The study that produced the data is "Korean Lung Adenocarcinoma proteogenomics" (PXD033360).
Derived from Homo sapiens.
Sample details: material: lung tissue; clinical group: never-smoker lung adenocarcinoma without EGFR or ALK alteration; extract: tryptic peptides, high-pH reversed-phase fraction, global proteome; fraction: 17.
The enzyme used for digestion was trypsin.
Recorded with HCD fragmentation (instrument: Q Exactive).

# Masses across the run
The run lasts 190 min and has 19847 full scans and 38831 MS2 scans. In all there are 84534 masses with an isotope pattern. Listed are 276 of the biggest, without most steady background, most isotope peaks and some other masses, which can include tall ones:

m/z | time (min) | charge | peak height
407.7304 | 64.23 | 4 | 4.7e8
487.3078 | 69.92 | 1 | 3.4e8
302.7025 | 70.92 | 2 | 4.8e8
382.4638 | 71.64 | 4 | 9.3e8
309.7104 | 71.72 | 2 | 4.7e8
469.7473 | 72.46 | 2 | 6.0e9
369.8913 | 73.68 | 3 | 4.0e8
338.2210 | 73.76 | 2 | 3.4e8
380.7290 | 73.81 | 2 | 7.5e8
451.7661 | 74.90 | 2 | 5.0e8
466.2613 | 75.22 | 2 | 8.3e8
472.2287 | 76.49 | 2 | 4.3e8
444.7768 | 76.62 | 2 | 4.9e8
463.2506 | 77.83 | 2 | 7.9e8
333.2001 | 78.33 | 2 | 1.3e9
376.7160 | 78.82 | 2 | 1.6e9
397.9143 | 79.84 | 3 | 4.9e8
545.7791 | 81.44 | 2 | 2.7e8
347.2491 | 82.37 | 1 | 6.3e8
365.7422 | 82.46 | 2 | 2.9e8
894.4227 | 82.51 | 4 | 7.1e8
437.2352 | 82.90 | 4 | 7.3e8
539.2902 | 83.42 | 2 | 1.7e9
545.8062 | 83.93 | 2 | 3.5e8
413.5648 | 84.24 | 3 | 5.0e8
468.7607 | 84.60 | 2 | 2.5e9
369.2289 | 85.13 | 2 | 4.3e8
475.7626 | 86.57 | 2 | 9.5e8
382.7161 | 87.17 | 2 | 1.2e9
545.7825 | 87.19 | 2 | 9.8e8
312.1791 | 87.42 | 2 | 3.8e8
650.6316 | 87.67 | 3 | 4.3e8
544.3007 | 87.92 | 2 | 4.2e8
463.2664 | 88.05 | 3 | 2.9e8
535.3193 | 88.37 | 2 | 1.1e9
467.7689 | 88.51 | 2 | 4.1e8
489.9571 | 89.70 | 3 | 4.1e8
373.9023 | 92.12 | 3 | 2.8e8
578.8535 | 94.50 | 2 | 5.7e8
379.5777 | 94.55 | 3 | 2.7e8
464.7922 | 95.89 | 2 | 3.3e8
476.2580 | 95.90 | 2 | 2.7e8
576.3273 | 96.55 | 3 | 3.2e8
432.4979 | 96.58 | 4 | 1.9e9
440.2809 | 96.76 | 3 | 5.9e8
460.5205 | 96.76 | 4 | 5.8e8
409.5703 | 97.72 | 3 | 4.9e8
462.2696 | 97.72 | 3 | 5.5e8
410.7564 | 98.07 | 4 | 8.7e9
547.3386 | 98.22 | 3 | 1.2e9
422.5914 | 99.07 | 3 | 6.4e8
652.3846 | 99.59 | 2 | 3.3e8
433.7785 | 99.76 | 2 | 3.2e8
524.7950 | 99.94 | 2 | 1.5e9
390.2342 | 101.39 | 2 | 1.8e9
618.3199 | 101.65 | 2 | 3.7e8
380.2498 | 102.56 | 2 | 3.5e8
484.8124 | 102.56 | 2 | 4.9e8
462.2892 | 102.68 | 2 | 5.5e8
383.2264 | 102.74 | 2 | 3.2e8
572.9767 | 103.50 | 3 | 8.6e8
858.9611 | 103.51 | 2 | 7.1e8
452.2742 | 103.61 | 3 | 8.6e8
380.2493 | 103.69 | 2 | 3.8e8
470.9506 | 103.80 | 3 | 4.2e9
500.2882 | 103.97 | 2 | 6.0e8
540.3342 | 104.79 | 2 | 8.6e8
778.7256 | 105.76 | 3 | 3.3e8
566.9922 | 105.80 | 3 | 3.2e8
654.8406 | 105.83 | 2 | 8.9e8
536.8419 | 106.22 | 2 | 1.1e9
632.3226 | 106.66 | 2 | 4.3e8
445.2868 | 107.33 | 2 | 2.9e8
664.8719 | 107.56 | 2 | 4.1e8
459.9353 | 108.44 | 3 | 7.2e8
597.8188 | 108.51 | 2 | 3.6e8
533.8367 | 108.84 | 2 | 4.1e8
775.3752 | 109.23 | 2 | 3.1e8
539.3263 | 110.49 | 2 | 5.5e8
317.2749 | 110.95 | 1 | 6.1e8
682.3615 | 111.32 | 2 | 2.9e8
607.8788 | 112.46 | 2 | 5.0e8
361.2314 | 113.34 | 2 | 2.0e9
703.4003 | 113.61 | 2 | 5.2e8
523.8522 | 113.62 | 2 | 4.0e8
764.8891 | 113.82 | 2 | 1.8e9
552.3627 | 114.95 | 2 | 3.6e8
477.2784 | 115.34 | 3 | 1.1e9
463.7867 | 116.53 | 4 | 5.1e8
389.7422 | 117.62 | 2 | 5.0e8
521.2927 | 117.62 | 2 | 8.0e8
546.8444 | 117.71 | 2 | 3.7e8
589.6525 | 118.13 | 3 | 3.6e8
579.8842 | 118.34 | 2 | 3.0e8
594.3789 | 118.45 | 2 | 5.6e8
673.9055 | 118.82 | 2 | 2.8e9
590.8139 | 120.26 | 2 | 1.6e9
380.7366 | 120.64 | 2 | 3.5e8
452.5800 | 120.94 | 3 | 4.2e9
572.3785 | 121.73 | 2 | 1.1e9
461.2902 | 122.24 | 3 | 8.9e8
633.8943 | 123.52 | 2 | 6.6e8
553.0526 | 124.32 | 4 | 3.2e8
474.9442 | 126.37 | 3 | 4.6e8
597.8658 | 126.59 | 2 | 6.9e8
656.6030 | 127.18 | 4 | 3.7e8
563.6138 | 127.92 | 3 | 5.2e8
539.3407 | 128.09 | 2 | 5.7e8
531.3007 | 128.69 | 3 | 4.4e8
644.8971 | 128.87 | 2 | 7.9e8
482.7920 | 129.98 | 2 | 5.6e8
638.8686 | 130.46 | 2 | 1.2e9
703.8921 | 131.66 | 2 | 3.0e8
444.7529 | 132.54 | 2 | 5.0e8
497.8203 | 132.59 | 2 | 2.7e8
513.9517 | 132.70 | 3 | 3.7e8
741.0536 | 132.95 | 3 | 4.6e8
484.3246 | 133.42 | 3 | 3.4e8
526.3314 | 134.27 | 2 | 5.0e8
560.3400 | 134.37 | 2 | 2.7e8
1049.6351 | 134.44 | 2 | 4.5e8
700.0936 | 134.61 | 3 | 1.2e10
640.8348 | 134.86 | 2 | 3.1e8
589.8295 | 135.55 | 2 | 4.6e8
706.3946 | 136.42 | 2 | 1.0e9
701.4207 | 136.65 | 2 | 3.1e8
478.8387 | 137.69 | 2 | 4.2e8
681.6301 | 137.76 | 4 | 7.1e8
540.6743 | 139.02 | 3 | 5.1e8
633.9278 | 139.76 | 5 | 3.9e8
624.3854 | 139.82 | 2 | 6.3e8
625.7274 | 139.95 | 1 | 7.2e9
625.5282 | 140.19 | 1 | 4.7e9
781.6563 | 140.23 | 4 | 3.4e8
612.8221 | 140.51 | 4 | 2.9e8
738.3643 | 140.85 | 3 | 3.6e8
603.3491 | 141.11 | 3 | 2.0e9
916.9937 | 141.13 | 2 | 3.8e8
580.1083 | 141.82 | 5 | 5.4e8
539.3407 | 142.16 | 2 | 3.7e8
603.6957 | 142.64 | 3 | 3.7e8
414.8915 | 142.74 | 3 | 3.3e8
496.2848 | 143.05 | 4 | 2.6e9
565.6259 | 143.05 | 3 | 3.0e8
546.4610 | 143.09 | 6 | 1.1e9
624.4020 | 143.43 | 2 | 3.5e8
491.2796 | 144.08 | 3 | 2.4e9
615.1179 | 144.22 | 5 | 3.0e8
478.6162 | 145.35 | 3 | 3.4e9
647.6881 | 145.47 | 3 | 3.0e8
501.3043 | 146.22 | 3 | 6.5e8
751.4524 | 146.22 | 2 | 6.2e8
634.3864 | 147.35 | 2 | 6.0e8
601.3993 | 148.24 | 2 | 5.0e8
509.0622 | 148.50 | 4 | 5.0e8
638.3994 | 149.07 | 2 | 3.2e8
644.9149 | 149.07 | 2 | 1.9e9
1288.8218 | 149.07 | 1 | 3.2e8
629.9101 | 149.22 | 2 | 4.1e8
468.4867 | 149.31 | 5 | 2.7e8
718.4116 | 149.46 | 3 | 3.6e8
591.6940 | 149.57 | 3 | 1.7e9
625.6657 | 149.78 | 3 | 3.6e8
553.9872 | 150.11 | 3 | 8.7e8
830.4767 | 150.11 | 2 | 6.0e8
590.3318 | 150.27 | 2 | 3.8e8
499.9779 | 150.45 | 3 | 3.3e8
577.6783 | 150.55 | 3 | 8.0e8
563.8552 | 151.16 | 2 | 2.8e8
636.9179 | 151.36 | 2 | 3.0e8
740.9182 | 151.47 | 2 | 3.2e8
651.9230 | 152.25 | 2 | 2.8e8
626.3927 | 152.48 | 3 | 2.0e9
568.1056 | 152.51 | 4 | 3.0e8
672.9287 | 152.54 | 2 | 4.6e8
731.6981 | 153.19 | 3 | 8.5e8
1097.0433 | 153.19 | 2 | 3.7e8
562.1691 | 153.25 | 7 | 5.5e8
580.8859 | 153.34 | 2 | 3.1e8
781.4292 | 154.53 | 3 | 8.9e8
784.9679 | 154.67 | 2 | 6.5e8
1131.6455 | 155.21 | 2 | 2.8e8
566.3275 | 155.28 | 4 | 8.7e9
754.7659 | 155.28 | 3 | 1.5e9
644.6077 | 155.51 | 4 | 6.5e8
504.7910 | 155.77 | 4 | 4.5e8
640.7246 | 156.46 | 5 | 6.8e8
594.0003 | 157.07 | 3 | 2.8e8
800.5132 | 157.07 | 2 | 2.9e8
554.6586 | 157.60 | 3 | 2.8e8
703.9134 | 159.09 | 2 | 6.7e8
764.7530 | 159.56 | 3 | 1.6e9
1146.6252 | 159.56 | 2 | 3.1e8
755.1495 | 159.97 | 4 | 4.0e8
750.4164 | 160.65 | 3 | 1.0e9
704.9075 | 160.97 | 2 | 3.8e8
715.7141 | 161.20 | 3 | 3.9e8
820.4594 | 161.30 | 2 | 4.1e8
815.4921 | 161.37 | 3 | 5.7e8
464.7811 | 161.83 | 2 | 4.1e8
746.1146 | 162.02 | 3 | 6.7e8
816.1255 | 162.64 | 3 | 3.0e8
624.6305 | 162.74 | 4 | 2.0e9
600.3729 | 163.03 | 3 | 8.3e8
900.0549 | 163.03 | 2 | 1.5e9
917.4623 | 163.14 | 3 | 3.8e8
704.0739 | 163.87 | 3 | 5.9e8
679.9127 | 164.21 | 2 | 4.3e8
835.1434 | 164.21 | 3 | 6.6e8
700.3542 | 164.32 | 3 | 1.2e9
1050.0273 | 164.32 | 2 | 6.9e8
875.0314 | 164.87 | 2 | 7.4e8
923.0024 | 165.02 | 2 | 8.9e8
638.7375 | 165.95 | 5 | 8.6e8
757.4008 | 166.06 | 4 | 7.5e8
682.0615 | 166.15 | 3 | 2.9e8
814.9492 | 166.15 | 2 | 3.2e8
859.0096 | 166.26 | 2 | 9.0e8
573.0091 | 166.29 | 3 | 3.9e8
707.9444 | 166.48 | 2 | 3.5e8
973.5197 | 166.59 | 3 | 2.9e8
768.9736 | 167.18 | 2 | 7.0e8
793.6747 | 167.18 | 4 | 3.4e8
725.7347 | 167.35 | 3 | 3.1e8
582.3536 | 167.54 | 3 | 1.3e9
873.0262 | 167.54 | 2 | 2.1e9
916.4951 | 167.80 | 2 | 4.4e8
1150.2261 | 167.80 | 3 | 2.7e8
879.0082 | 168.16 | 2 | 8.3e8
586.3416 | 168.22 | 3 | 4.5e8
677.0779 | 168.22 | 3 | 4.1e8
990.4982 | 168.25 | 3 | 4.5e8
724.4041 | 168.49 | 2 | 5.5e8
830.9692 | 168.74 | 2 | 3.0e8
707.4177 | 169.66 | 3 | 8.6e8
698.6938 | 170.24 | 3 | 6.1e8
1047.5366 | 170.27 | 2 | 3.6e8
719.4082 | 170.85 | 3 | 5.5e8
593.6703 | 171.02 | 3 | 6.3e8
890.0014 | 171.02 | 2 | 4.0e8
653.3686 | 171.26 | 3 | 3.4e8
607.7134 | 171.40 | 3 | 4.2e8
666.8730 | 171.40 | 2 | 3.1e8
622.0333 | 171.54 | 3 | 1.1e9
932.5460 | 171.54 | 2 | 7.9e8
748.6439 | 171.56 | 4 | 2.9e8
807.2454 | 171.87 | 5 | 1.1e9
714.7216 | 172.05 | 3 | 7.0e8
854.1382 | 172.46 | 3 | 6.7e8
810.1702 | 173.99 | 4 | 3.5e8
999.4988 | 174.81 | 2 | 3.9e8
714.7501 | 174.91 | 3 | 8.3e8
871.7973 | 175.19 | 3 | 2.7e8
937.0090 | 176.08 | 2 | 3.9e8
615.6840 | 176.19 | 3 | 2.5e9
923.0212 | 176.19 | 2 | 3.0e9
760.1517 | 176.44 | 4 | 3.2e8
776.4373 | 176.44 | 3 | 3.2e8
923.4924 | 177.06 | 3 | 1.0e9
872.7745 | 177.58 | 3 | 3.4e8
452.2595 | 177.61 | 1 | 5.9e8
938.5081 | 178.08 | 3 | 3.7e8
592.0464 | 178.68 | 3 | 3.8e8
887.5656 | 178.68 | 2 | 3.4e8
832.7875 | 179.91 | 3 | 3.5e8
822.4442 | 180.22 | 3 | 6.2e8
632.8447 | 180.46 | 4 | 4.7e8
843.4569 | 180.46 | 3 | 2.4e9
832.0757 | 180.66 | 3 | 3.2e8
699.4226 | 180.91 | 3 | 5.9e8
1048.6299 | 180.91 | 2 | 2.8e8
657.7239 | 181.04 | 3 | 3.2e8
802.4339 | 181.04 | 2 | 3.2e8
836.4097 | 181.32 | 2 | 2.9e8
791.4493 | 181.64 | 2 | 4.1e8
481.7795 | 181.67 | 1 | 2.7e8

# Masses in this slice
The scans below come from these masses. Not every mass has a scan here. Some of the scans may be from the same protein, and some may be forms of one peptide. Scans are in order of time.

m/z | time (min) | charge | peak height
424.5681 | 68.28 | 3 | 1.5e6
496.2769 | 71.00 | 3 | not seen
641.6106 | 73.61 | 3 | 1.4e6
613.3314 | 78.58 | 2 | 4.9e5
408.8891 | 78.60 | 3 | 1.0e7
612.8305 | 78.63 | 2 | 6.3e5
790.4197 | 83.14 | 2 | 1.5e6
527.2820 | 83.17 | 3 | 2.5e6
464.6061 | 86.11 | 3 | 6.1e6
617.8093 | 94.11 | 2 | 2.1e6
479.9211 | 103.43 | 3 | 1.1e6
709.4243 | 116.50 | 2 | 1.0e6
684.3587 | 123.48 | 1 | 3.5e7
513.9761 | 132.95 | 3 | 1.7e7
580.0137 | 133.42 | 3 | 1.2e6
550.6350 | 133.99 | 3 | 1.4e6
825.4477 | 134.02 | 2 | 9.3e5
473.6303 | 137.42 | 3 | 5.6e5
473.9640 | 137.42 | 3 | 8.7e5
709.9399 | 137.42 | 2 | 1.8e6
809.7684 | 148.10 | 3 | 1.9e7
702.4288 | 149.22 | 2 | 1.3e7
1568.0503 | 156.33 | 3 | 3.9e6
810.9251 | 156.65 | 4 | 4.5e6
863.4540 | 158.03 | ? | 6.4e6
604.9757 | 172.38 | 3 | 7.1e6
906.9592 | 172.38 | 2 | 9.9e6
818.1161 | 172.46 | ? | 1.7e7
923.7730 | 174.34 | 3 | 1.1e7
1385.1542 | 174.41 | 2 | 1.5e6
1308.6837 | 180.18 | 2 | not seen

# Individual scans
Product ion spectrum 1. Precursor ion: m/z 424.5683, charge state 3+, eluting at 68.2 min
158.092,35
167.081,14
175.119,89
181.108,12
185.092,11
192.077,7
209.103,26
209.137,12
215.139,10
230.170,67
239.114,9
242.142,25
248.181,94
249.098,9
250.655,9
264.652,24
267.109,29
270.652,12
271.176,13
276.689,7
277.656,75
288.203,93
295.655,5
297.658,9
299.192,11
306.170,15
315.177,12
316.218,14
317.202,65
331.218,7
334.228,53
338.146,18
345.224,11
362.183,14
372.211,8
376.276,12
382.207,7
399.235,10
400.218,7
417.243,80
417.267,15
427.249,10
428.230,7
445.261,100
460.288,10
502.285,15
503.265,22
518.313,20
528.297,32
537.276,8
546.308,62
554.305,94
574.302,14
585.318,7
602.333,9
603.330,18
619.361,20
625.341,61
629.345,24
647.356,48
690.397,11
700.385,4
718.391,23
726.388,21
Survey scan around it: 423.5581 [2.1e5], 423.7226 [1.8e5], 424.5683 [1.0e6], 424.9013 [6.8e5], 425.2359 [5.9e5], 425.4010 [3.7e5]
Best match: [+229.1629]-SQTTAHELR
Est. probability: 99%
Assignments:
175.119,y1
288.203,y2
417.243,y3
554.305,y4
277.656,y4++
625.341,y5
726.388,y6
317.202,b1
445.261,b2
546.308,b3
647.356,b4
718.391,b5
428.230,b6++
158.092,y1-NH3
271.176,y2-NH3
399.235,y3-H2O
400.218,y3-NH3
537.276,y4-NH3
427.249,b2-H2O
528.297,b3-H2O
629.345,b4-H2O
700.385,b5-H2O
417.267,a2
518.313,a3
619.361,a4
690.397,a5
181.108,internal-AH-CO
209.103,internal-AH
239.114,internal-HE-CO
249.098,internal-HE-H2O
267.109,internal-HE
338.146,internal-AHE
230.170,tag ion

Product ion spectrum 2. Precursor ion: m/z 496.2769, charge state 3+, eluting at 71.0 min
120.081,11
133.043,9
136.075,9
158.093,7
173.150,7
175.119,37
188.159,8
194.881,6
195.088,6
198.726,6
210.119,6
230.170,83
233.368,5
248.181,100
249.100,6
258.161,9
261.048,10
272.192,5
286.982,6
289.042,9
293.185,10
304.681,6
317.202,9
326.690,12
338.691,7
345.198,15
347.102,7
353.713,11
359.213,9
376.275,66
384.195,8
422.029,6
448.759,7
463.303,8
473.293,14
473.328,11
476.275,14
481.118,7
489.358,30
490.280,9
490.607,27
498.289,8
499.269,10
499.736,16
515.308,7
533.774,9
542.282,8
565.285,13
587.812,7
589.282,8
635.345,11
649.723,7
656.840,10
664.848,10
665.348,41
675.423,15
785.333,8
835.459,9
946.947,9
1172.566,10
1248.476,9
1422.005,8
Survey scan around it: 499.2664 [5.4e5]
Best match: [+229.1629]-ERHC[+57.0215]GELK[+229.1629]
Est. probability: 98%
Assignments:
376.275,y1
489.358,y2
675.423,y4
835.459,y5
359.213,b1
515.308,b2
258.161,b2++
326.690,b3++
499.736,b6++
498.289,b2-NH3
635.345,b3-NH3
490.280,prec-H2O+++
490.607,prec-NH3+++
347.102,internal-C[+57.0215]GE
133.043,imm C(cam)
230.170,tag ion

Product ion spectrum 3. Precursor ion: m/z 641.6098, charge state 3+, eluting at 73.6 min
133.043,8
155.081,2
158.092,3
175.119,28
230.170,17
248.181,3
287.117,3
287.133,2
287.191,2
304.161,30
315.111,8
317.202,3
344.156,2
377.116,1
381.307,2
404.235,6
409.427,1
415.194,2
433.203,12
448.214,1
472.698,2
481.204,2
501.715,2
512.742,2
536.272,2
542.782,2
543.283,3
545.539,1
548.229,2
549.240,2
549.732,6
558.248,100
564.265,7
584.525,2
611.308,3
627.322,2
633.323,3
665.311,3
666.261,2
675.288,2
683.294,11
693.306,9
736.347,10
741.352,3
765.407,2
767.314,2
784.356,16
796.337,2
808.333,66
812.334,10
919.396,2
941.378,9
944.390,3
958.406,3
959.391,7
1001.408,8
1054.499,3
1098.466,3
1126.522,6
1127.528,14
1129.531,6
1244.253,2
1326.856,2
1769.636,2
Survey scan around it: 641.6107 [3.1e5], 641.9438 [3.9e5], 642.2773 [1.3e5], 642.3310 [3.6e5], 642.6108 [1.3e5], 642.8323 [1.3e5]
Best match: [+229.1629]-SSC[+57.0215]EDPGC[+57.0215]PRDEER
Est. probability: 99%
Assignments:
175.119,y1
304.161,y2
433.203,y3
548.229,y4
558.248,y9++
317.202,b1
404.235,b2
564.265,b3
693.306,b4
808.333,b5
158.092,y1-NH3
287.133,y2-NH3
415.194,y3-H2O
344.156,y5-NH3++
784.356,y6-NH3
472.698,y7-NH3++
1001.408,y8-NH3
1098.466,y9-NH3
549.240,y9-H2O++
549.732,y9-NH3++
944.390,b7-H2O
536.272,a3
665.311,a4
155.081,internal-PG
315.111,internal-PGC[+57.0215]
683.294,internal-PGC[+57.0215]PRD
133.043,imm C(cam)
230.170,tag ion

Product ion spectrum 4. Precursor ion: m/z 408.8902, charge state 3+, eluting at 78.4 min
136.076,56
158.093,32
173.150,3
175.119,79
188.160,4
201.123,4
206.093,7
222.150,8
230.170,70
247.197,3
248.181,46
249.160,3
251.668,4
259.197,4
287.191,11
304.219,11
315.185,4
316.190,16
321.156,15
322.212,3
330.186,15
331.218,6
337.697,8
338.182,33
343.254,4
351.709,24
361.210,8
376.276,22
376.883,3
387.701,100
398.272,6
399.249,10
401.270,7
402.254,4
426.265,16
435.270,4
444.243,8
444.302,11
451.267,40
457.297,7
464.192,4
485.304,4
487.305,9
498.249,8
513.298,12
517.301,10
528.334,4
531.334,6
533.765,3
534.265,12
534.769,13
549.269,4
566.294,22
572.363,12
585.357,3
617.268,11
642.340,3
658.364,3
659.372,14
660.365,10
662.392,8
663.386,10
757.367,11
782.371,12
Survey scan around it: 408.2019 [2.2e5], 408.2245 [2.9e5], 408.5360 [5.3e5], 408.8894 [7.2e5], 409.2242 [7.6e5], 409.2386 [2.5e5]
Best match: [+229.1629]-GRSEDIYR
Est. probability: 99%
Assignments:
175.119,y1
338.182,y2
451.267,y3
566.294,y4
782.371,y6
287.191,b1
222.150,b2++
659.372,b4
330.186,b4++
387.701,b5++
444.243,b6++
158.093,y1-NH3
321.156,y2-NH3
549.269,y4-NH3
426.265,b2-NH3
513.298,b3-NH3
642.340,b4-NH3
757.367,b5-NH3
259.197,a1
136.076,imm Y
230.170,tag ion

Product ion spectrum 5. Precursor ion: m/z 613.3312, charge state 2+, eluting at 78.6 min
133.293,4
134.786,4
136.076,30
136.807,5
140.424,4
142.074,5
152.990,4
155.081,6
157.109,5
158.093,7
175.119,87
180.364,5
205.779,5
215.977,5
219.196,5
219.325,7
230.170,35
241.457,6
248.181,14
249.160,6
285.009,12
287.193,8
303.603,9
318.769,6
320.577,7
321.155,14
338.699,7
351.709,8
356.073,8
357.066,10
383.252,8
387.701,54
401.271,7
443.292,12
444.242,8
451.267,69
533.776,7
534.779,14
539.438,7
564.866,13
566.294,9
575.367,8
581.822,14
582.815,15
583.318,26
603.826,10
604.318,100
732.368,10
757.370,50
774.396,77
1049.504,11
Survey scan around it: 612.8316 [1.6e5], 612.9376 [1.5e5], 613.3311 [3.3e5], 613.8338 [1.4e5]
Best match: [+229.1629]-GRSEDIYR with an M+1 precursor
Est. probability: 99%
Assignments:
175.119,y1
451.267,y3
566.294,y4
287.193,b1
443.292,b2
774.396,b5
387.701,b5++
444.242,b6++
157.109,y1-H2O
158.093,y1-NH3
321.155,y2-NH3
757.370,b5-NH3
603.826,prec-H2O++
604.318,prec-NH3++
136.076,imm Y
230.170,tag ion

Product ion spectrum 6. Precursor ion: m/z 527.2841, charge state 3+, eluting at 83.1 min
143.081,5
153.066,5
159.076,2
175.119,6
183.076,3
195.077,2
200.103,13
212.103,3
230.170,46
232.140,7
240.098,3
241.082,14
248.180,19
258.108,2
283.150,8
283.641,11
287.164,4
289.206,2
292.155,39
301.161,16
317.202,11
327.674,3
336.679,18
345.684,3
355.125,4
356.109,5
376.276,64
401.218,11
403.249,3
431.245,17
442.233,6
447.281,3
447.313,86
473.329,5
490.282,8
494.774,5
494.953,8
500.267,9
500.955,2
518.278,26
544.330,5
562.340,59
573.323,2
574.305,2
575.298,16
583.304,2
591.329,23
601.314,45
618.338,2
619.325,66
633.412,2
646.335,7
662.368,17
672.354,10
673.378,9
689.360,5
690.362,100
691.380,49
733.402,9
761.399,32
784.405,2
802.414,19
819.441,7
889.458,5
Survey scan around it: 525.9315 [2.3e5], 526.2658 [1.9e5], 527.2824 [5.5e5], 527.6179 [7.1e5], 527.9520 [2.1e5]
Best match: [+229.1629]-SNSTAAQEDAK[+229.1629]
Est. probability: 99%
Assignments:
376.276,y1
447.313,y2
562.340,y3
691.380,y4
819.441,y5
575.298,y9++
317.202,b1
431.245,b2
518.278,b3
619.325,b4
690.362,b5
761.399,b6
889.458,b7
544.330,y3-H2O
673.378,y4-H2O
802.414,y5-NH3
401.218,y5-H2O++
500.267,b3-H2O
601.314,b4-H2O
672.354,b5-H2O
289.206,a1
403.249,a2
490.282,a3
591.329,a4
662.368,a5
733.402,a6
143.081,internal-AA
200.103,internal-AQ
240.098,internal-QE-H2O
258.108,internal-QE
230.170,tag ion

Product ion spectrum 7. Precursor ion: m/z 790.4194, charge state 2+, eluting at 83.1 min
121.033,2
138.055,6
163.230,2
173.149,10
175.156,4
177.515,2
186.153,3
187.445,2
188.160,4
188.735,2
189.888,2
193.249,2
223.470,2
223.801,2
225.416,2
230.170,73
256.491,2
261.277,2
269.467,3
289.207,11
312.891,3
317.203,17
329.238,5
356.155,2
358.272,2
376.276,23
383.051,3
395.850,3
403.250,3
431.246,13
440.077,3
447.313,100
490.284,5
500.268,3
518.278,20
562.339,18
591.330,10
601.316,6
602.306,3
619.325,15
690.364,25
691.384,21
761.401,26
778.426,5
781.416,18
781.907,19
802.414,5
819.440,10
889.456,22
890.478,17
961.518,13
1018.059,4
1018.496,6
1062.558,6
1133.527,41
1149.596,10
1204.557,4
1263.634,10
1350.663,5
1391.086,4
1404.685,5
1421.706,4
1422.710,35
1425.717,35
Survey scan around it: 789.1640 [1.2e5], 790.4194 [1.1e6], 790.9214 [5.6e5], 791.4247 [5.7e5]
Same neutral mass as scan 6, in a different charge state and at about the same time. The peaks in common include that scan's b5, b6, b7, y1, y2, y3, y4 and y5.
Best match: [+229.1629]-SNSTAAQEDAK[+229.1629]
Est. probability: 99%
Assignments:
376.276,y1
447.313,y2
562.339,y3
691.384,y4
819.440,y5
890.478,y6
961.518,y7
1062.558,y8
1149.596,y9
1263.634,y10
317.203,b1
431.246,b2
518.278,b3
619.325,b4
690.364,b5
761.401,b6
889.456,b7
1018.496,b8
1133.527,b9
1204.557,b10
802.414,y5-NH3
500.268,b3-H2O
601.316,b4-H2O
602.306,b4-NH3
289.207,a1
403.250,a2
490.284,a3
591.330,a4
781.416,prec-H2O++
781.907,prec-NH3++
230.170,tag ion

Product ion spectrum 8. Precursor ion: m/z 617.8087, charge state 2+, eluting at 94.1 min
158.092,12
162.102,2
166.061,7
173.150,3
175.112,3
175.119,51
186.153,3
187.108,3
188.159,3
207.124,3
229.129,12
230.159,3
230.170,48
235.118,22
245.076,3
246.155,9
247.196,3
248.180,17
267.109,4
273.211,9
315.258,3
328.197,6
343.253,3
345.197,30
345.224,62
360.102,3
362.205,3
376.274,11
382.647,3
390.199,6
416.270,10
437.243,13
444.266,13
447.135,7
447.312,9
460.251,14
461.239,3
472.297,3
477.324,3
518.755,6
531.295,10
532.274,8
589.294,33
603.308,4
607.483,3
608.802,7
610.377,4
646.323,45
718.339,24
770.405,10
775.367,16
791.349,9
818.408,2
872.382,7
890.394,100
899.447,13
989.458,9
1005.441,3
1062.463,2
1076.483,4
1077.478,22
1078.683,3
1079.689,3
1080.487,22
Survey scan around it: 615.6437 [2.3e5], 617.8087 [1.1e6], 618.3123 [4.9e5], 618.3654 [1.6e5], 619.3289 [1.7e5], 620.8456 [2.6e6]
Best match: [+229.1629]-DVSDEDVAR
Est. probability: 99%
Assignments:
175.119,y1
246.155,y2
345.224,y3
460.251,y4
589.294,y5
791.349,y7
345.197,b1
444.266,b2
531.295,b3
646.323,b4
775.367,b5
890.394,b6
989.458,b7
158.092,y1-NH3
229.129,y2-NH3
328.197,y3-NH3
872.382,b6-H2O
416.270,a2
608.802,prec-H2O++
187.108,internal-VS
245.076,internal-DE
360.102,internal-DED
447.135,internal-SDED
230.170,tag ion

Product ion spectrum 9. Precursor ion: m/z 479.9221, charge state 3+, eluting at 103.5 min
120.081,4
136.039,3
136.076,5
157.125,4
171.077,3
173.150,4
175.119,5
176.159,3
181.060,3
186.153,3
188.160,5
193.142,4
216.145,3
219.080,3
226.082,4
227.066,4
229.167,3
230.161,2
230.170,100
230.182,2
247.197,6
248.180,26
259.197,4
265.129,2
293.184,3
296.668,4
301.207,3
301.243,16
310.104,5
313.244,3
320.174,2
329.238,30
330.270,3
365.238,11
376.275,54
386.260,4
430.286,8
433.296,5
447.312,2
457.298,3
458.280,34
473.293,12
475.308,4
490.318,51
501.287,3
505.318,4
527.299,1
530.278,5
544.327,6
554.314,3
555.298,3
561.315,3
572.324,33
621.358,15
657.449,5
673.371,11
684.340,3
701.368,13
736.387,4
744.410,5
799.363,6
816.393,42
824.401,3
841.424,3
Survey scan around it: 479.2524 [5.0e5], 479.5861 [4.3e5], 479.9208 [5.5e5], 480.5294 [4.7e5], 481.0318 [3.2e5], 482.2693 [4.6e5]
Best match: [+229.1629]-VENEDMNK[+229.1629] with an M+1 precursor
Est. probability: 99%
Assignments:
376.275,y1
490.318,y2
621.358,y3
736.387,y4
329.238,b1
458.280,b2
572.324,b3
701.368,b4
816.393,b5
473.293,y2-NH3
554.314,b3-H2O
555.298,b3-NH3
684.340,b4-NH3
799.363,b5-NH3
301.243,a1
430.286,a2
544.327,a3
673.371,a4
230.170,tag ion

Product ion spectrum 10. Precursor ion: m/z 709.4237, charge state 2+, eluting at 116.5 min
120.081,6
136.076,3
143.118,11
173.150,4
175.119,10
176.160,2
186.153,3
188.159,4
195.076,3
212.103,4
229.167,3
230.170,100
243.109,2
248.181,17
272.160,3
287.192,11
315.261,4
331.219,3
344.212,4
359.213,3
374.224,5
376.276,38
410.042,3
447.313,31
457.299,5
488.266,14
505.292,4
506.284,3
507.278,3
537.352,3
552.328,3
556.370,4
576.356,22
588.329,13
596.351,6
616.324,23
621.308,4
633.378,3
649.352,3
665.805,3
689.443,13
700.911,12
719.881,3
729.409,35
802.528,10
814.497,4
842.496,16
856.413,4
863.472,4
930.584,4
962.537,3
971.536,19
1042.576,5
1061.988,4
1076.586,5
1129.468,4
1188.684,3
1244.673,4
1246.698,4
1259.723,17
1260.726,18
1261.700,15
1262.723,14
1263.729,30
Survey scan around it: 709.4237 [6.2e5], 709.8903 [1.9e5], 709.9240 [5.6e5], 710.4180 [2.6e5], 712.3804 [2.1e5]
Best match: [+229.1629]-GSNQLIEAK[+229.1629]
Est. probability: 99%
Assignments:
376.276,y1
447.313,y2
576.356,y3
689.443,y4
802.528,y5
930.584,y6
287.192,b1
374.224,b2
488.266,b3
616.324,b4
729.409,b5
842.496,b6
971.536,b7
1042.576,b8
588.329,a4
814.497,a6
700.911,prec-NH3++
243.109,internal-NQ
230.170,tag ion

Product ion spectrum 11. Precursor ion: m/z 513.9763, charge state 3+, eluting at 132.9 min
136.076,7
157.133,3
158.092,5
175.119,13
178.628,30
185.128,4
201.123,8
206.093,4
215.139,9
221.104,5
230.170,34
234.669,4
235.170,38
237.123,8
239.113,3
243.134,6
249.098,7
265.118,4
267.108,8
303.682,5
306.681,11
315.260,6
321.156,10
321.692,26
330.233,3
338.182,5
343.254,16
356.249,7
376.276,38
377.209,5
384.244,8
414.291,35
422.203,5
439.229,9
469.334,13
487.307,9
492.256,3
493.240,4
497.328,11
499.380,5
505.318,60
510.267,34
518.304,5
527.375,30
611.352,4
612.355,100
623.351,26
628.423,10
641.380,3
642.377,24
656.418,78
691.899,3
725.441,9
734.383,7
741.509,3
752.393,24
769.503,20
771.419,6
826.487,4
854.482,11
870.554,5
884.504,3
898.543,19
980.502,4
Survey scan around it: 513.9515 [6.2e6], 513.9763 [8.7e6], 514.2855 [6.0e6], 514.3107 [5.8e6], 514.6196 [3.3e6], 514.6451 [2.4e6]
Best match: [+229.1629]-LALELEHEK[+229.1629]
Est. probability: 99%
Assignments:
376.276,y1
505.318,y2
642.377,y3
321.692,y3++
771.419,y4
884.504,y5
343.254,b1
414.291,b2
527.375,b3
656.418,b4
769.503,b5
898.543,b6
518.304,b7++
487.307,y2-H2O
377.209,y4-H2O++
315.260,a1
499.380,a3
628.423,a4
741.509,a5
870.554,a6
157.133,internal-AL-CO
185.128,internal-AL
215.139,internal-LE-CO
239.113,internal-EH-CO
243.134,internal-LE
249.098,internal-EH-H2O
267.108,internal-EH
230.170,tag ion

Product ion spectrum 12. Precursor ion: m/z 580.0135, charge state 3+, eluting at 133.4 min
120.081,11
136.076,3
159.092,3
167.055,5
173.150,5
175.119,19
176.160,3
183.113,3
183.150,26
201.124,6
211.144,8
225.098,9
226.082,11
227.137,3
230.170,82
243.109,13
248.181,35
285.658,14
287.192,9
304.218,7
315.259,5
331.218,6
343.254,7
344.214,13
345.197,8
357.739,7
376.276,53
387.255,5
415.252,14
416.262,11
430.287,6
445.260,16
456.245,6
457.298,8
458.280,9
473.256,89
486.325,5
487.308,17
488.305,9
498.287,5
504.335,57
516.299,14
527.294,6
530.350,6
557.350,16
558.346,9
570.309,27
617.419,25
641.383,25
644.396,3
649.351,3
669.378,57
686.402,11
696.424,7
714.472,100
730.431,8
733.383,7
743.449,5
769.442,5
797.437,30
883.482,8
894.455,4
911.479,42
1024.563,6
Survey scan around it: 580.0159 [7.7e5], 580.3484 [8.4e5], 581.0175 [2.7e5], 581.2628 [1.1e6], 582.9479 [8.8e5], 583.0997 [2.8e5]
Best match: [+229.1629]-NEPVQNLPIQK[+229.1629]
Est. probability: 99%
Assignments:
376.276,y1
504.335,y2
617.419,y3
714.472,y4
357.739,y4++
344.214,b1
473.256,b2
570.309,b3
669.378,b4
797.437,b5
911.479,b6
1024.563,b7
486.325,y2-H2O
487.308,y2-NH3
894.455,b6-NH3
445.260,a2
641.383,a4
769.442,a5
883.482,a6
183.150,internal-LP-CO
211.144,internal-LP
243.109,internal-QN
230.170,tag ion

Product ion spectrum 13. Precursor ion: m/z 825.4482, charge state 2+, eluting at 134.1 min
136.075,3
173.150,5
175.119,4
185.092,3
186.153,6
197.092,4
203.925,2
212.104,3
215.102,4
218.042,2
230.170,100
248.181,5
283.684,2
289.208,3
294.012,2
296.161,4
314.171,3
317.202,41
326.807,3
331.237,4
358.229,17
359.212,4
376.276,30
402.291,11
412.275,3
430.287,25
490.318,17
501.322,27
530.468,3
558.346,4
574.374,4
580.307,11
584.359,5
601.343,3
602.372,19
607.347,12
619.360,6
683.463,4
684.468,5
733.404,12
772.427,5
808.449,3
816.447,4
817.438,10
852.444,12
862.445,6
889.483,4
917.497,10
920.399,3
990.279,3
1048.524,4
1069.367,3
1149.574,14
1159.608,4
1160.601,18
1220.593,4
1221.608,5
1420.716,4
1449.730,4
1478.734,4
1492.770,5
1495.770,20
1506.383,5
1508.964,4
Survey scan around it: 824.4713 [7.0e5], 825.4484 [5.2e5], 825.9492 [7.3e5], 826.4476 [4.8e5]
Best match: [+229.1629]-SLATWENENK[+229.1629]
Est. probability: 99%
Assignments:
376.276,y1
490.318,y2
619.360,y3
733.404,y4
862.445,y5
1048.524,y6
1149.574,y7
317.202,b1
430.287,b2
501.322,b3
602.372,b4
917.497,b6
412.275,b2-H2O
584.359,b4-H2O
289.208,a1
402.291,a2
574.374,a4
816.447,prec-H2O++
230.170,tag ion

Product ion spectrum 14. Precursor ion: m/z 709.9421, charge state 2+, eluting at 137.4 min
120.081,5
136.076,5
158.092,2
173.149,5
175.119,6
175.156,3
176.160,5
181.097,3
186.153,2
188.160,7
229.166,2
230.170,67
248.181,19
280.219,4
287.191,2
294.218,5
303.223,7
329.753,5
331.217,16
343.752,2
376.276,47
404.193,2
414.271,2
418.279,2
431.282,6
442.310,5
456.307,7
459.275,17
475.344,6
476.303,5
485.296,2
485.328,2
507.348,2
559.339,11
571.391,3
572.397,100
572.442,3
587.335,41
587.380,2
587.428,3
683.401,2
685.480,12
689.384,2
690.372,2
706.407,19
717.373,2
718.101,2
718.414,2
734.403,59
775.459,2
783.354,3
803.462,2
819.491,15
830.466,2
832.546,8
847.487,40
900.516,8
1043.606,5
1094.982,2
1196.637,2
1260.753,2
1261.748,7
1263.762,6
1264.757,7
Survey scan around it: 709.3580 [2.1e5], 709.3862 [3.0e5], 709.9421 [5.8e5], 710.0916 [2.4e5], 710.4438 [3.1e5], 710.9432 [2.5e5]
Best match: [+229.1629]-TQQFIPVK[+229.1629]
Est. probability: 99%
Assignments:
376.276,y1
475.344,y2
572.397,y3
685.480,y4
832.546,y5
331.217,b1
459.275,b2
587.335,b3
734.403,b4
847.487,b5
1043.606,b7
717.373,b4-NH3
830.466,b5-NH3
303.223,a1
431.282,a2
559.339,a3
706.407,a4
819.491,a5
404.193,internal-QQF
120.081,imm F
230.170,tag ion

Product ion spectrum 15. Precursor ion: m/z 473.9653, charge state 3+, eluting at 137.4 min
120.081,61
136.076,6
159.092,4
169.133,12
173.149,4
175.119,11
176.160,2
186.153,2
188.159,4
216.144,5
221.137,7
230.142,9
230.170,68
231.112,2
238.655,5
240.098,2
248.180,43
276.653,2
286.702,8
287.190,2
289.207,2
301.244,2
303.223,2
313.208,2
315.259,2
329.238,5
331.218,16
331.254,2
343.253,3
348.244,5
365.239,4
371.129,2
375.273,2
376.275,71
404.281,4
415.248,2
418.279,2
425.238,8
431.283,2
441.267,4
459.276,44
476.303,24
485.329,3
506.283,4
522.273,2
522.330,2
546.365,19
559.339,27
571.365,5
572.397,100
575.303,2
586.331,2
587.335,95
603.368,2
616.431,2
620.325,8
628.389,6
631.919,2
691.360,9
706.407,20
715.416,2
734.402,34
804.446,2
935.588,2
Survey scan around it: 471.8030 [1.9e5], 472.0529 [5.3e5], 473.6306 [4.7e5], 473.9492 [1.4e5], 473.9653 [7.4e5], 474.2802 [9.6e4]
Best match: [+229.1629]-TQQFIPVK[+229.1629] with an M+1 precursor
Est. probability: 98%
Assignments:
376.275,y1
572.397,y3
286.702,y3++
331.218,b1
459.276,b2
587.335,b3
734.402,b4
441.267,b2-H2O
303.223,a1
431.283,a2
559.339,a3
706.407,a4
120.081,imm F
230.170,tag ion

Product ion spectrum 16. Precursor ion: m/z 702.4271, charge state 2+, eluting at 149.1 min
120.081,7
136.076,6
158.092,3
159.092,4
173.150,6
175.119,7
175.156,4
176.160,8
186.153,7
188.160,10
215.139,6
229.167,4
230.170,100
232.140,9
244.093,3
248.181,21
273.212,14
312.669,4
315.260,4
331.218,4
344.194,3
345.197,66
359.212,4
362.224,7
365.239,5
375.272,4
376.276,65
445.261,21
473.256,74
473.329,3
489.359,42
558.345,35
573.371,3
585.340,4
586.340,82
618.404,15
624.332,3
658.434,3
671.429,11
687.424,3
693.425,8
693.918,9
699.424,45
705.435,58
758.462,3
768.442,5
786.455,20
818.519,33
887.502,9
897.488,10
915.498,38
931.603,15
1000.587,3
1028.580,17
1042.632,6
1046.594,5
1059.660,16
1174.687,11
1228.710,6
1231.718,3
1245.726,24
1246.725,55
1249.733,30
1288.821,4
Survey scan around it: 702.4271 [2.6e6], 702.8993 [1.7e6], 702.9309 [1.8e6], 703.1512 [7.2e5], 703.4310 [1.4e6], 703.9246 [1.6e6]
Best match: [+229.1629]-DQLISELK[+229.1629]
Est. probability: 99%
Assignments:
376.276,y1
489.359,y2
618.404,y3
705.435,y4
818.519,y5
931.603,y6
1059.660,y7
345.197,b1
473.256,b2
586.340,b3
699.424,b4
786.455,b5
915.498,b6
1028.580,b7
687.424,y4-H2O
1042.632,y7-NH3
768.442,b5-H2O
897.488,b6-H2O
445.261,a2
558.345,a3
671.429,a4
758.462,a5
887.502,a6
1000.587,a7
693.425,prec-H2O++
693.918,prec-NH3++
230.170,tag ion

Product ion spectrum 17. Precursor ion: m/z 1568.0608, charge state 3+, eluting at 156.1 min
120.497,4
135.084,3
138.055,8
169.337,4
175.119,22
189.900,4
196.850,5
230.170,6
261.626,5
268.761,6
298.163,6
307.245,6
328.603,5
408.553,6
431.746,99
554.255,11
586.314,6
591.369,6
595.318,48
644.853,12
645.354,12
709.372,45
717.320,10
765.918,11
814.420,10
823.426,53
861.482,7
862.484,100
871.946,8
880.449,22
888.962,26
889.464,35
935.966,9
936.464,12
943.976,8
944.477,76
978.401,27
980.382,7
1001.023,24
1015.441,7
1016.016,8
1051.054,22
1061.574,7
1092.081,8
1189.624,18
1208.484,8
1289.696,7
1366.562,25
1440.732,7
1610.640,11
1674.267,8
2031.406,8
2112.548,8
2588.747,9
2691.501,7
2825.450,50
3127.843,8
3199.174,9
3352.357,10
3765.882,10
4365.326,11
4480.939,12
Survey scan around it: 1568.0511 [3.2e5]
Best match: [+229.1629]-K[+229.1629]C[+57.0215]DPTEVELDNQIVTATQSNIC[+57.0215]DEDSATETC[+57.0215]YTYDR with an M+2 precursor
Est. probability: 85%
Not ruled out: another sequence or form, probability 15%
Assignments:
175.119,y1
554.255,y4
717.320,y5
978.401,y7
1208.484,y9
1366.562,y11
1610.640,y13
862.484,b3
431.746,b3++
1189.624,b6
595.318,b6++
644.853,b7++
709.372,b8++
765.918,b9++
823.426,b10++
880.449,b11++
944.477,b12++
1001.023,b13++
586.314,b6-H2O++
814.420,b10-H2O++
871.946,b11-NH3++
935.966,b12-NH3++
1092.081,b15-H2O++
230.170,tag ion
645.354,b7++ isotope
936.464,b12-NH3++ isotope

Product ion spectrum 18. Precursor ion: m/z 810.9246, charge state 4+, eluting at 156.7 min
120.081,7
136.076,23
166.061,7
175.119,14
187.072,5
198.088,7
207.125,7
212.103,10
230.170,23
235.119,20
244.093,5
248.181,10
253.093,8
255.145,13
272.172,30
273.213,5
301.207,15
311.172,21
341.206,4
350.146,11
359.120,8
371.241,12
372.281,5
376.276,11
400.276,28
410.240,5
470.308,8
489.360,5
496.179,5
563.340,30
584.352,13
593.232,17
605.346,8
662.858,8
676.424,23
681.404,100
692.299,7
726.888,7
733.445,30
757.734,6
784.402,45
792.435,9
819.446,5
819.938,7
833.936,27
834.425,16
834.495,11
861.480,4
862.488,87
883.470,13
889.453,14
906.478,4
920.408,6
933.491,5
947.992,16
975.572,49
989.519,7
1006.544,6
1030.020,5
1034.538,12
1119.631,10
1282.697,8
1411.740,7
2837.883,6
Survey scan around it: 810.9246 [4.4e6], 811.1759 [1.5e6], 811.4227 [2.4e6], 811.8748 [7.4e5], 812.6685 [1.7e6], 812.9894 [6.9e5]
Best match: [+229.1629]-AVYLGELPHDQDVVEYIM[+15.9949]NQPNVVPR
Est. probability: 90%
Assignments:
175.119,y1
272.172,y2
371.241,y3
470.308,y4
584.352,y5
681.404,y6
341.206,y6++
301.207,b1
400.276,b2
563.340,b3
676.424,b4
733.445,b5
862.488,b6
975.572,b7
605.346,b9++
662.858,b10++
726.888,b11++
784.402,b12++
833.936,b13++
883.470,b14++
947.992,b15++
255.145,y2-NH3
792.435,y7-NH3
906.478,y8-NH3
1006.544,y9-CH4SO
1119.631,y10-CH4SO
1282.697,y11-CH4SO
1411.740,y12-CH4SO
273.213,a1
372.281,a2
834.495,a6
187.072,internal-GE
207.125,internal-PH-CO
212.103,internal-PN
235.119,internal-PH
244.093,internal-DQ
253.093,internal-HD
311.172,internal-PNV
350.146,internal-PHD
359.120,internal-DQD
410.240,internal-PNVV
496.179,internal-HDQD
593.232,internal-PHDQD
692.299,internal-PHDQDV
136.076,imm Y
230.170,tag ion

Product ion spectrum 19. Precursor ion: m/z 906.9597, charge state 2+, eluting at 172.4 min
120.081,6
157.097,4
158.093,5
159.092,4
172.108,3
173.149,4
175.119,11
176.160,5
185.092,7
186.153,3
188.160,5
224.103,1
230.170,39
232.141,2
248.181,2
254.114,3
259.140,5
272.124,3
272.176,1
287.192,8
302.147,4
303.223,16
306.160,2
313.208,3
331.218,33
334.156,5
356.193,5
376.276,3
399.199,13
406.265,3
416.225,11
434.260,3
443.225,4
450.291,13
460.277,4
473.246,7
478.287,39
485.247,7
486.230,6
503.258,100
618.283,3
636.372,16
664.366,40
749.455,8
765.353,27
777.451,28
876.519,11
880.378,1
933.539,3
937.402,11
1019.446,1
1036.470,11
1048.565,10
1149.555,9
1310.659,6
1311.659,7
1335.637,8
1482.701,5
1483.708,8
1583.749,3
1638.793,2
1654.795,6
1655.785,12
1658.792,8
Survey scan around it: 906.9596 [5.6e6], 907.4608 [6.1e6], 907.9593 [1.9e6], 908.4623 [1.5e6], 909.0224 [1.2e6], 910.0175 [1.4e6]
Best match: [+229.1629]-TFWIVGDFDSPSGR
Est. probability: 99%
Assignments:
175.119,y1
232.141,y2
416.225,y4
503.258,y5
618.283,y6
765.353,y7
880.378,y8
937.402,y9
1036.470,y10
1149.555,y11
1335.637,y12
1482.701,y13
331.218,b1
478.287,b2
664.366,b3
777.451,b4
876.519,b5
933.539,b6
1048.565,b7
1310.659,b9
1638.793,b13
158.093,y1-NH3
302.147,y3-NH3
399.199,y4-NH3
485.247,y5-H2O
486.230,y5-NH3
1019.446,y10-NH3
460.277,b2-H2O
303.223,a1
450.291,a2
636.372,a3
749.455,a4
157.097,internal-VG
185.092,internal-SP
272.124,internal-VGD
306.160,internal-FW-CO
334.156,internal-FW
120.081,imm F
159.092,imm W
230.170,tag ion
1311.659,b9 isotope
1483.708,y13 isotope

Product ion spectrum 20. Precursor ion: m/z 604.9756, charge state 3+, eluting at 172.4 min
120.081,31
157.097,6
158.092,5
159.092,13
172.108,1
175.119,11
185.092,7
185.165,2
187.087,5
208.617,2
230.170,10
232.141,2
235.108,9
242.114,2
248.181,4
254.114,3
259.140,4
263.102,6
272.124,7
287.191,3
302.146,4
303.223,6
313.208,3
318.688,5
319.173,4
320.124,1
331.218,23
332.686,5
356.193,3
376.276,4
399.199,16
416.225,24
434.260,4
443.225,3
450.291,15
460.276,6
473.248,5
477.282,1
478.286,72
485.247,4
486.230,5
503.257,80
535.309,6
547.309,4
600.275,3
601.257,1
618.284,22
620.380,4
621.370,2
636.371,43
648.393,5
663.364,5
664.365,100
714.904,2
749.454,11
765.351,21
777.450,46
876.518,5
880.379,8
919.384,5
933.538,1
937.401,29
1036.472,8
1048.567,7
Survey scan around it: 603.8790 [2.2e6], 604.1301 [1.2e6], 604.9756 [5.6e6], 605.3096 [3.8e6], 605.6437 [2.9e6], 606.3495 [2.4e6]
Same neutral mass as scan 19, in a different charge state and at about the same time. Shared peaks include that scan's y2, y4, y5, y6, y7, y8, y9 and y10.
Best match: [+229.1629]-TFWIVGDFDSPSGR
Est. probability: 99%
Assignments:
175.119,y1
232.141,y2
319.173,y3
416.225,y4
208.617,y4++
503.257,y5
618.284,y6
765.351,y7
880.379,y8
937.401,y9
1036.472,y10
331.218,b1
478.286,b2
664.365,b3
777.450,b4
876.518,b5
933.538,b6
1048.567,b7
158.092,y1-NH3
302.146,y3-NH3
399.199,y4-NH3
485.247,y5-H2O
486.230,y5-NH3
600.275,y6-H2O
601.257,y6-NH3
919.384,y9-H2O
460.276,b2-H2O
303.223,a1
450.291,a2
636.371,a3
749.454,a4
157.097,internal-VG
185.092,internal-SP
235.108,internal-DF-CO
242.114,internal-PSG
263.102,internal-DF
272.124,internal-VGD
320.124,internal-GDF
120.081,imm F
159.092,imm W
230.170,tag ion

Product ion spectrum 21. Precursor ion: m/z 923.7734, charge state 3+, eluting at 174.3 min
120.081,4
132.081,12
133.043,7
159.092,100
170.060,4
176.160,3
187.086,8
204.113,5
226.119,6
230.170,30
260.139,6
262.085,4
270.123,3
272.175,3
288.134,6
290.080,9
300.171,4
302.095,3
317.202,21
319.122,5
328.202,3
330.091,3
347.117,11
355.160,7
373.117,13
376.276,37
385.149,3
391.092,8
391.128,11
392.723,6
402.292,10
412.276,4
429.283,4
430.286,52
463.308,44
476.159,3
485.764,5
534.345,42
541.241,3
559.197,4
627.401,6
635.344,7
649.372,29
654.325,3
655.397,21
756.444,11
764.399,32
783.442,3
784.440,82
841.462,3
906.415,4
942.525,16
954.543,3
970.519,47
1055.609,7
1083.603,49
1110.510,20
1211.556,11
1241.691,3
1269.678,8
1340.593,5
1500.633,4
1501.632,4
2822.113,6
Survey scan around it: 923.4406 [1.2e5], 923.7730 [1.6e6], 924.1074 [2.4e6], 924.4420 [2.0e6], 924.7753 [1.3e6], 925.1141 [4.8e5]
Best match: [+229.1629]-SLPQEWLWC[+57.0215]ETWC[+57.0215]DDASK[+229.1629]
Est. probability: 99%
Assignments:
376.276,y1
463.308,y2
534.345,y3
649.372,y4
764.399,y5
1110.510,y7
1211.556,y8
1340.593,y9
1500.633,y10
317.202,b1
430.286,b2
655.397,b4
784.440,b5
970.519,b6
1083.603,b7
1269.678,b8
906.415,y6-H2O
412.276,b2-H2O
402.292,a2
627.401,a4
756.444,a5
942.525,a6
1055.609,a7
1241.691,a8
226.119,internal-PQ
260.139,internal-TW-CO
262.085,internal-C[+57.0215]E-CO
270.123,internal-TW-H2O
272.175,internal-WL-CO
288.134,internal-TW
290.080,internal-C[+57.0215]E
300.171,internal-WL
319.122,internal-WC[+57.0215]-CO
347.117,internal-WC[+57.0215]
355.160,internal-PQE
373.117,internal-C[+57.0215]ET-H2O
391.092,internal-C[+57.0215]DD
391.128,internal-C[+57.0215]ET
476.159,internal-WC[+57.0215]E
541.241,internal-PQEW
654.325,internal-PQEWL
133.043,imm C(cam)
159.092,imm W
230.170,tag ion
1501.632,y10 isotope

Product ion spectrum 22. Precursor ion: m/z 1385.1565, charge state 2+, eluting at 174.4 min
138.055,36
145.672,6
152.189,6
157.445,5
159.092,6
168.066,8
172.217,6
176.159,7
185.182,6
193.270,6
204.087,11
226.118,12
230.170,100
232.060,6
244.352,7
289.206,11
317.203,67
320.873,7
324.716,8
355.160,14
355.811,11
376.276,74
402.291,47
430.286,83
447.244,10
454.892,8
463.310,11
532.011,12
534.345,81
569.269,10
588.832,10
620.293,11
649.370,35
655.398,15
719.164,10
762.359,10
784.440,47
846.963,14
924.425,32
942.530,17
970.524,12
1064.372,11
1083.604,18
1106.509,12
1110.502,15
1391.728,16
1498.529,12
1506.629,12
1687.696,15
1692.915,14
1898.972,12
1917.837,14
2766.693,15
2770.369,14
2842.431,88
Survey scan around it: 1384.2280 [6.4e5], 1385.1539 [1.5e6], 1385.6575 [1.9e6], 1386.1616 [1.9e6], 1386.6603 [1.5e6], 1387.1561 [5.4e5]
Same neutral mass as scan 21, at another charge and at about the same time. Recurring here: scan 21's b5, b6, b7, y1, y2, y3, y4 and y7.
Best match: [+229.1629]-SLPQEWLWC[+57.0215]ETWC[+57.0215]DDASK[+229.1629]
Est. probability: 99%
Assignments:
376.276,y1
463.310,y2
534.345,y3
649.370,y4
924.425,y6
1110.502,y7
317.203,b1
430.286,b2
655.398,b4
784.440,b5
970.524,b6
1083.604,b7
289.206,a1
402.291,a2
942.530,a6
226.118,internal-PQ
355.160,internal-PQE
159.092,imm W
230.170,tag ion

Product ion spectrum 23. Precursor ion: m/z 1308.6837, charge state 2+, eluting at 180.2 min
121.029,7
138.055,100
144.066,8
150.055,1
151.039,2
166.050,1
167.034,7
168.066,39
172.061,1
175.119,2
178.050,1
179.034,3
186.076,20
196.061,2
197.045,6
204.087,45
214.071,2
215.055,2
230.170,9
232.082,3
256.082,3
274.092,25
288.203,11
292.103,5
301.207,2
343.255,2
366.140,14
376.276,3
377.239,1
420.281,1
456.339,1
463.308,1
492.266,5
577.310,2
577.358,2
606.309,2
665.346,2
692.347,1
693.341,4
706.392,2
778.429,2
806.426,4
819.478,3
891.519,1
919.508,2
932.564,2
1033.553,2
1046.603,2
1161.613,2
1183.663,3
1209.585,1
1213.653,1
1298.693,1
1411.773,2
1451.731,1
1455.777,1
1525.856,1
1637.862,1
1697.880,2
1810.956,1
Best match: [+229.1629]-FDNSLINQIENLNIQVEDIR
Est. probability: 90%
Assignments:
175.119,y1
288.203,y2
1213.653,y10
1455.777,y12
1697.880,y14
1810.956,y15
377.239,b1
492.266,b2
606.309,b3
693.341,b4
806.426,b5
919.508,b6
1033.553,b7
1161.613,b8
665.346,a4
778.429,a5
891.519,a6
230.170,tag ion

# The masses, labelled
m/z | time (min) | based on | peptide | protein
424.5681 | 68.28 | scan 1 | [+229.1629]-SQTTAHELR | PLD1
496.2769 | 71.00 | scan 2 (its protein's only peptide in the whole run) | [+229.1629]-ERHC[+57.0215]GELK[+229.1629] | TPD52L2 (rests on one peptide)
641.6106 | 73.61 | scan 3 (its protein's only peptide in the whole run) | [+229.1629]-SSC[+57.0215]EDPGC[+57.0215]PRDEER | HCK (rests on one peptide)
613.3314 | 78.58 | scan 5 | [+229.1629]-GRSEDIYR with an M+1 precursor | UGGT1
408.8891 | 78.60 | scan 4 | [+229.1629]-GRSEDIYR | UGGT1
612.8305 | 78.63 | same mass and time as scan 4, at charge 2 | [+229.1629]-GRSEDIYR | UGGT1
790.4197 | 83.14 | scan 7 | [+229.1629]-SNSTAAQEDAK[+229.1629] | ZNF185
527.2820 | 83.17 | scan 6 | [+229.1629]-SNSTAAQEDAK[+229.1629] | ZNF185
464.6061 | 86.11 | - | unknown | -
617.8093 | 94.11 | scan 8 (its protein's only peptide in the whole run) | [+229.1629]-DVSDEDVAR | VPS16 (rests on one peptide)
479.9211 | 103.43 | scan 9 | [+229.1629]-VENEDMNK[+229.1629] with an M+1 precursor | SEPTIN2
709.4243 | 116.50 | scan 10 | [+229.1629]-GSNQLIEAK[+229.1629] | SEPTIN2
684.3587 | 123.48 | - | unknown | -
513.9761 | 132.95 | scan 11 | [+229.1629]-LALELEHEK[+229.1629] | GOLGA3
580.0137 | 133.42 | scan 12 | [+229.1629]-NEPVQNLPIQK[+229.1629] | PLD1
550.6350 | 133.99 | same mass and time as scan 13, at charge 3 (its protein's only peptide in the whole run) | [+229.1629]-SLATWENENK[+229.1629] | CRABP1 (rests on one peptide)
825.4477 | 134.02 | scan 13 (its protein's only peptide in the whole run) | [+229.1629]-SLATWENENK[+229.1629] | CRABP1 (rests on one peptide)
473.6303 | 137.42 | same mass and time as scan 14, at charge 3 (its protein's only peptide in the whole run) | [+229.1629]-TQQFIPVK[+229.1629] | GZMH (or a close relative) (rests on one peptide)
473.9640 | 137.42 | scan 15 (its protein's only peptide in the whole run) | [+229.1629]-TQQFIPVK[+229.1629] with an M+1 precursor | GZMH (or a close relative) (rests on one peptide)
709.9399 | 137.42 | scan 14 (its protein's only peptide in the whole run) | [+229.1629]-TQQFIPVK[+229.1629] | GZMH (or a close relative) (rests on one peptide)
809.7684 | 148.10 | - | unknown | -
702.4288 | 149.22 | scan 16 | [+229.1629]-DQLISELK[+229.1629] | GOLGA3
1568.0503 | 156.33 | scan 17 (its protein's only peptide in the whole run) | [+229.1629]-K[+229.1629]C[+57.0215]DPTEVELDNQIVTATQSNIC[+57.0215]DEDSATETC[+57.0215]YTYDR with an M+2 precursor | JCHAIN (rests on one peptide)
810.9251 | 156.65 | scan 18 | [+229.1629]-AVYLGELPHDQDVVEYIM[+15.9949]NQPNVVPR | UGGT1
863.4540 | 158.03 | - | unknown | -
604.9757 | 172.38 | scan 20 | [+229.1629]-TFWIVGDFDSPSGR | UGGT1
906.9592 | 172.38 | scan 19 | [+229.1629]-TFWIVGDFDSPSGR | UGGT1
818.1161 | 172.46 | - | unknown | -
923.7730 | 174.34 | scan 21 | [+229.1629]-SLPQEWLWC[+57.0215]ETWC[+57.0215]DDASK[+229.1629] | UGGT1
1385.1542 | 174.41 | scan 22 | [+229.1629]-SLPQEWLWC[+57.0215]ETWC[+57.0215]DDASK[+229.1629] | UGGT1
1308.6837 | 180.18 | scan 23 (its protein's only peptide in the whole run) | [+229.1629]-FDNSLINQIENLNIQVEDIR | LOXL2 (rests on one peptide)

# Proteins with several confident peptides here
- Scans 1 and 12: 2 peptides of Phospholipase D1 (PLD1, Q13393). These scans cover residues 529-539 and 723-731 of its 1074 residues.
- Scans 4, 5, 18, 19, 20, 21 and 22: 4 peptides of UDP-glucose:glycoprotein glucosyltransferase 1 (UGGT1, Q9NYU2). These scans cover residues 669-694, 762-775, 1170-1177 and 1467-1484 of its 1555 residues.
- Scans 9 and 10: 2 peptides of Septin-2 (SEPTIN2, Q15019). These scans cover residues 241-249 and 311-318 of its 361 residues.
- Scans 11 and 16: 2 peptides of Golgin subfamily A member 3 (GOLGA3, Q08378). These scans cover residues 863-870 and 1110-1118 of its 1498 residues.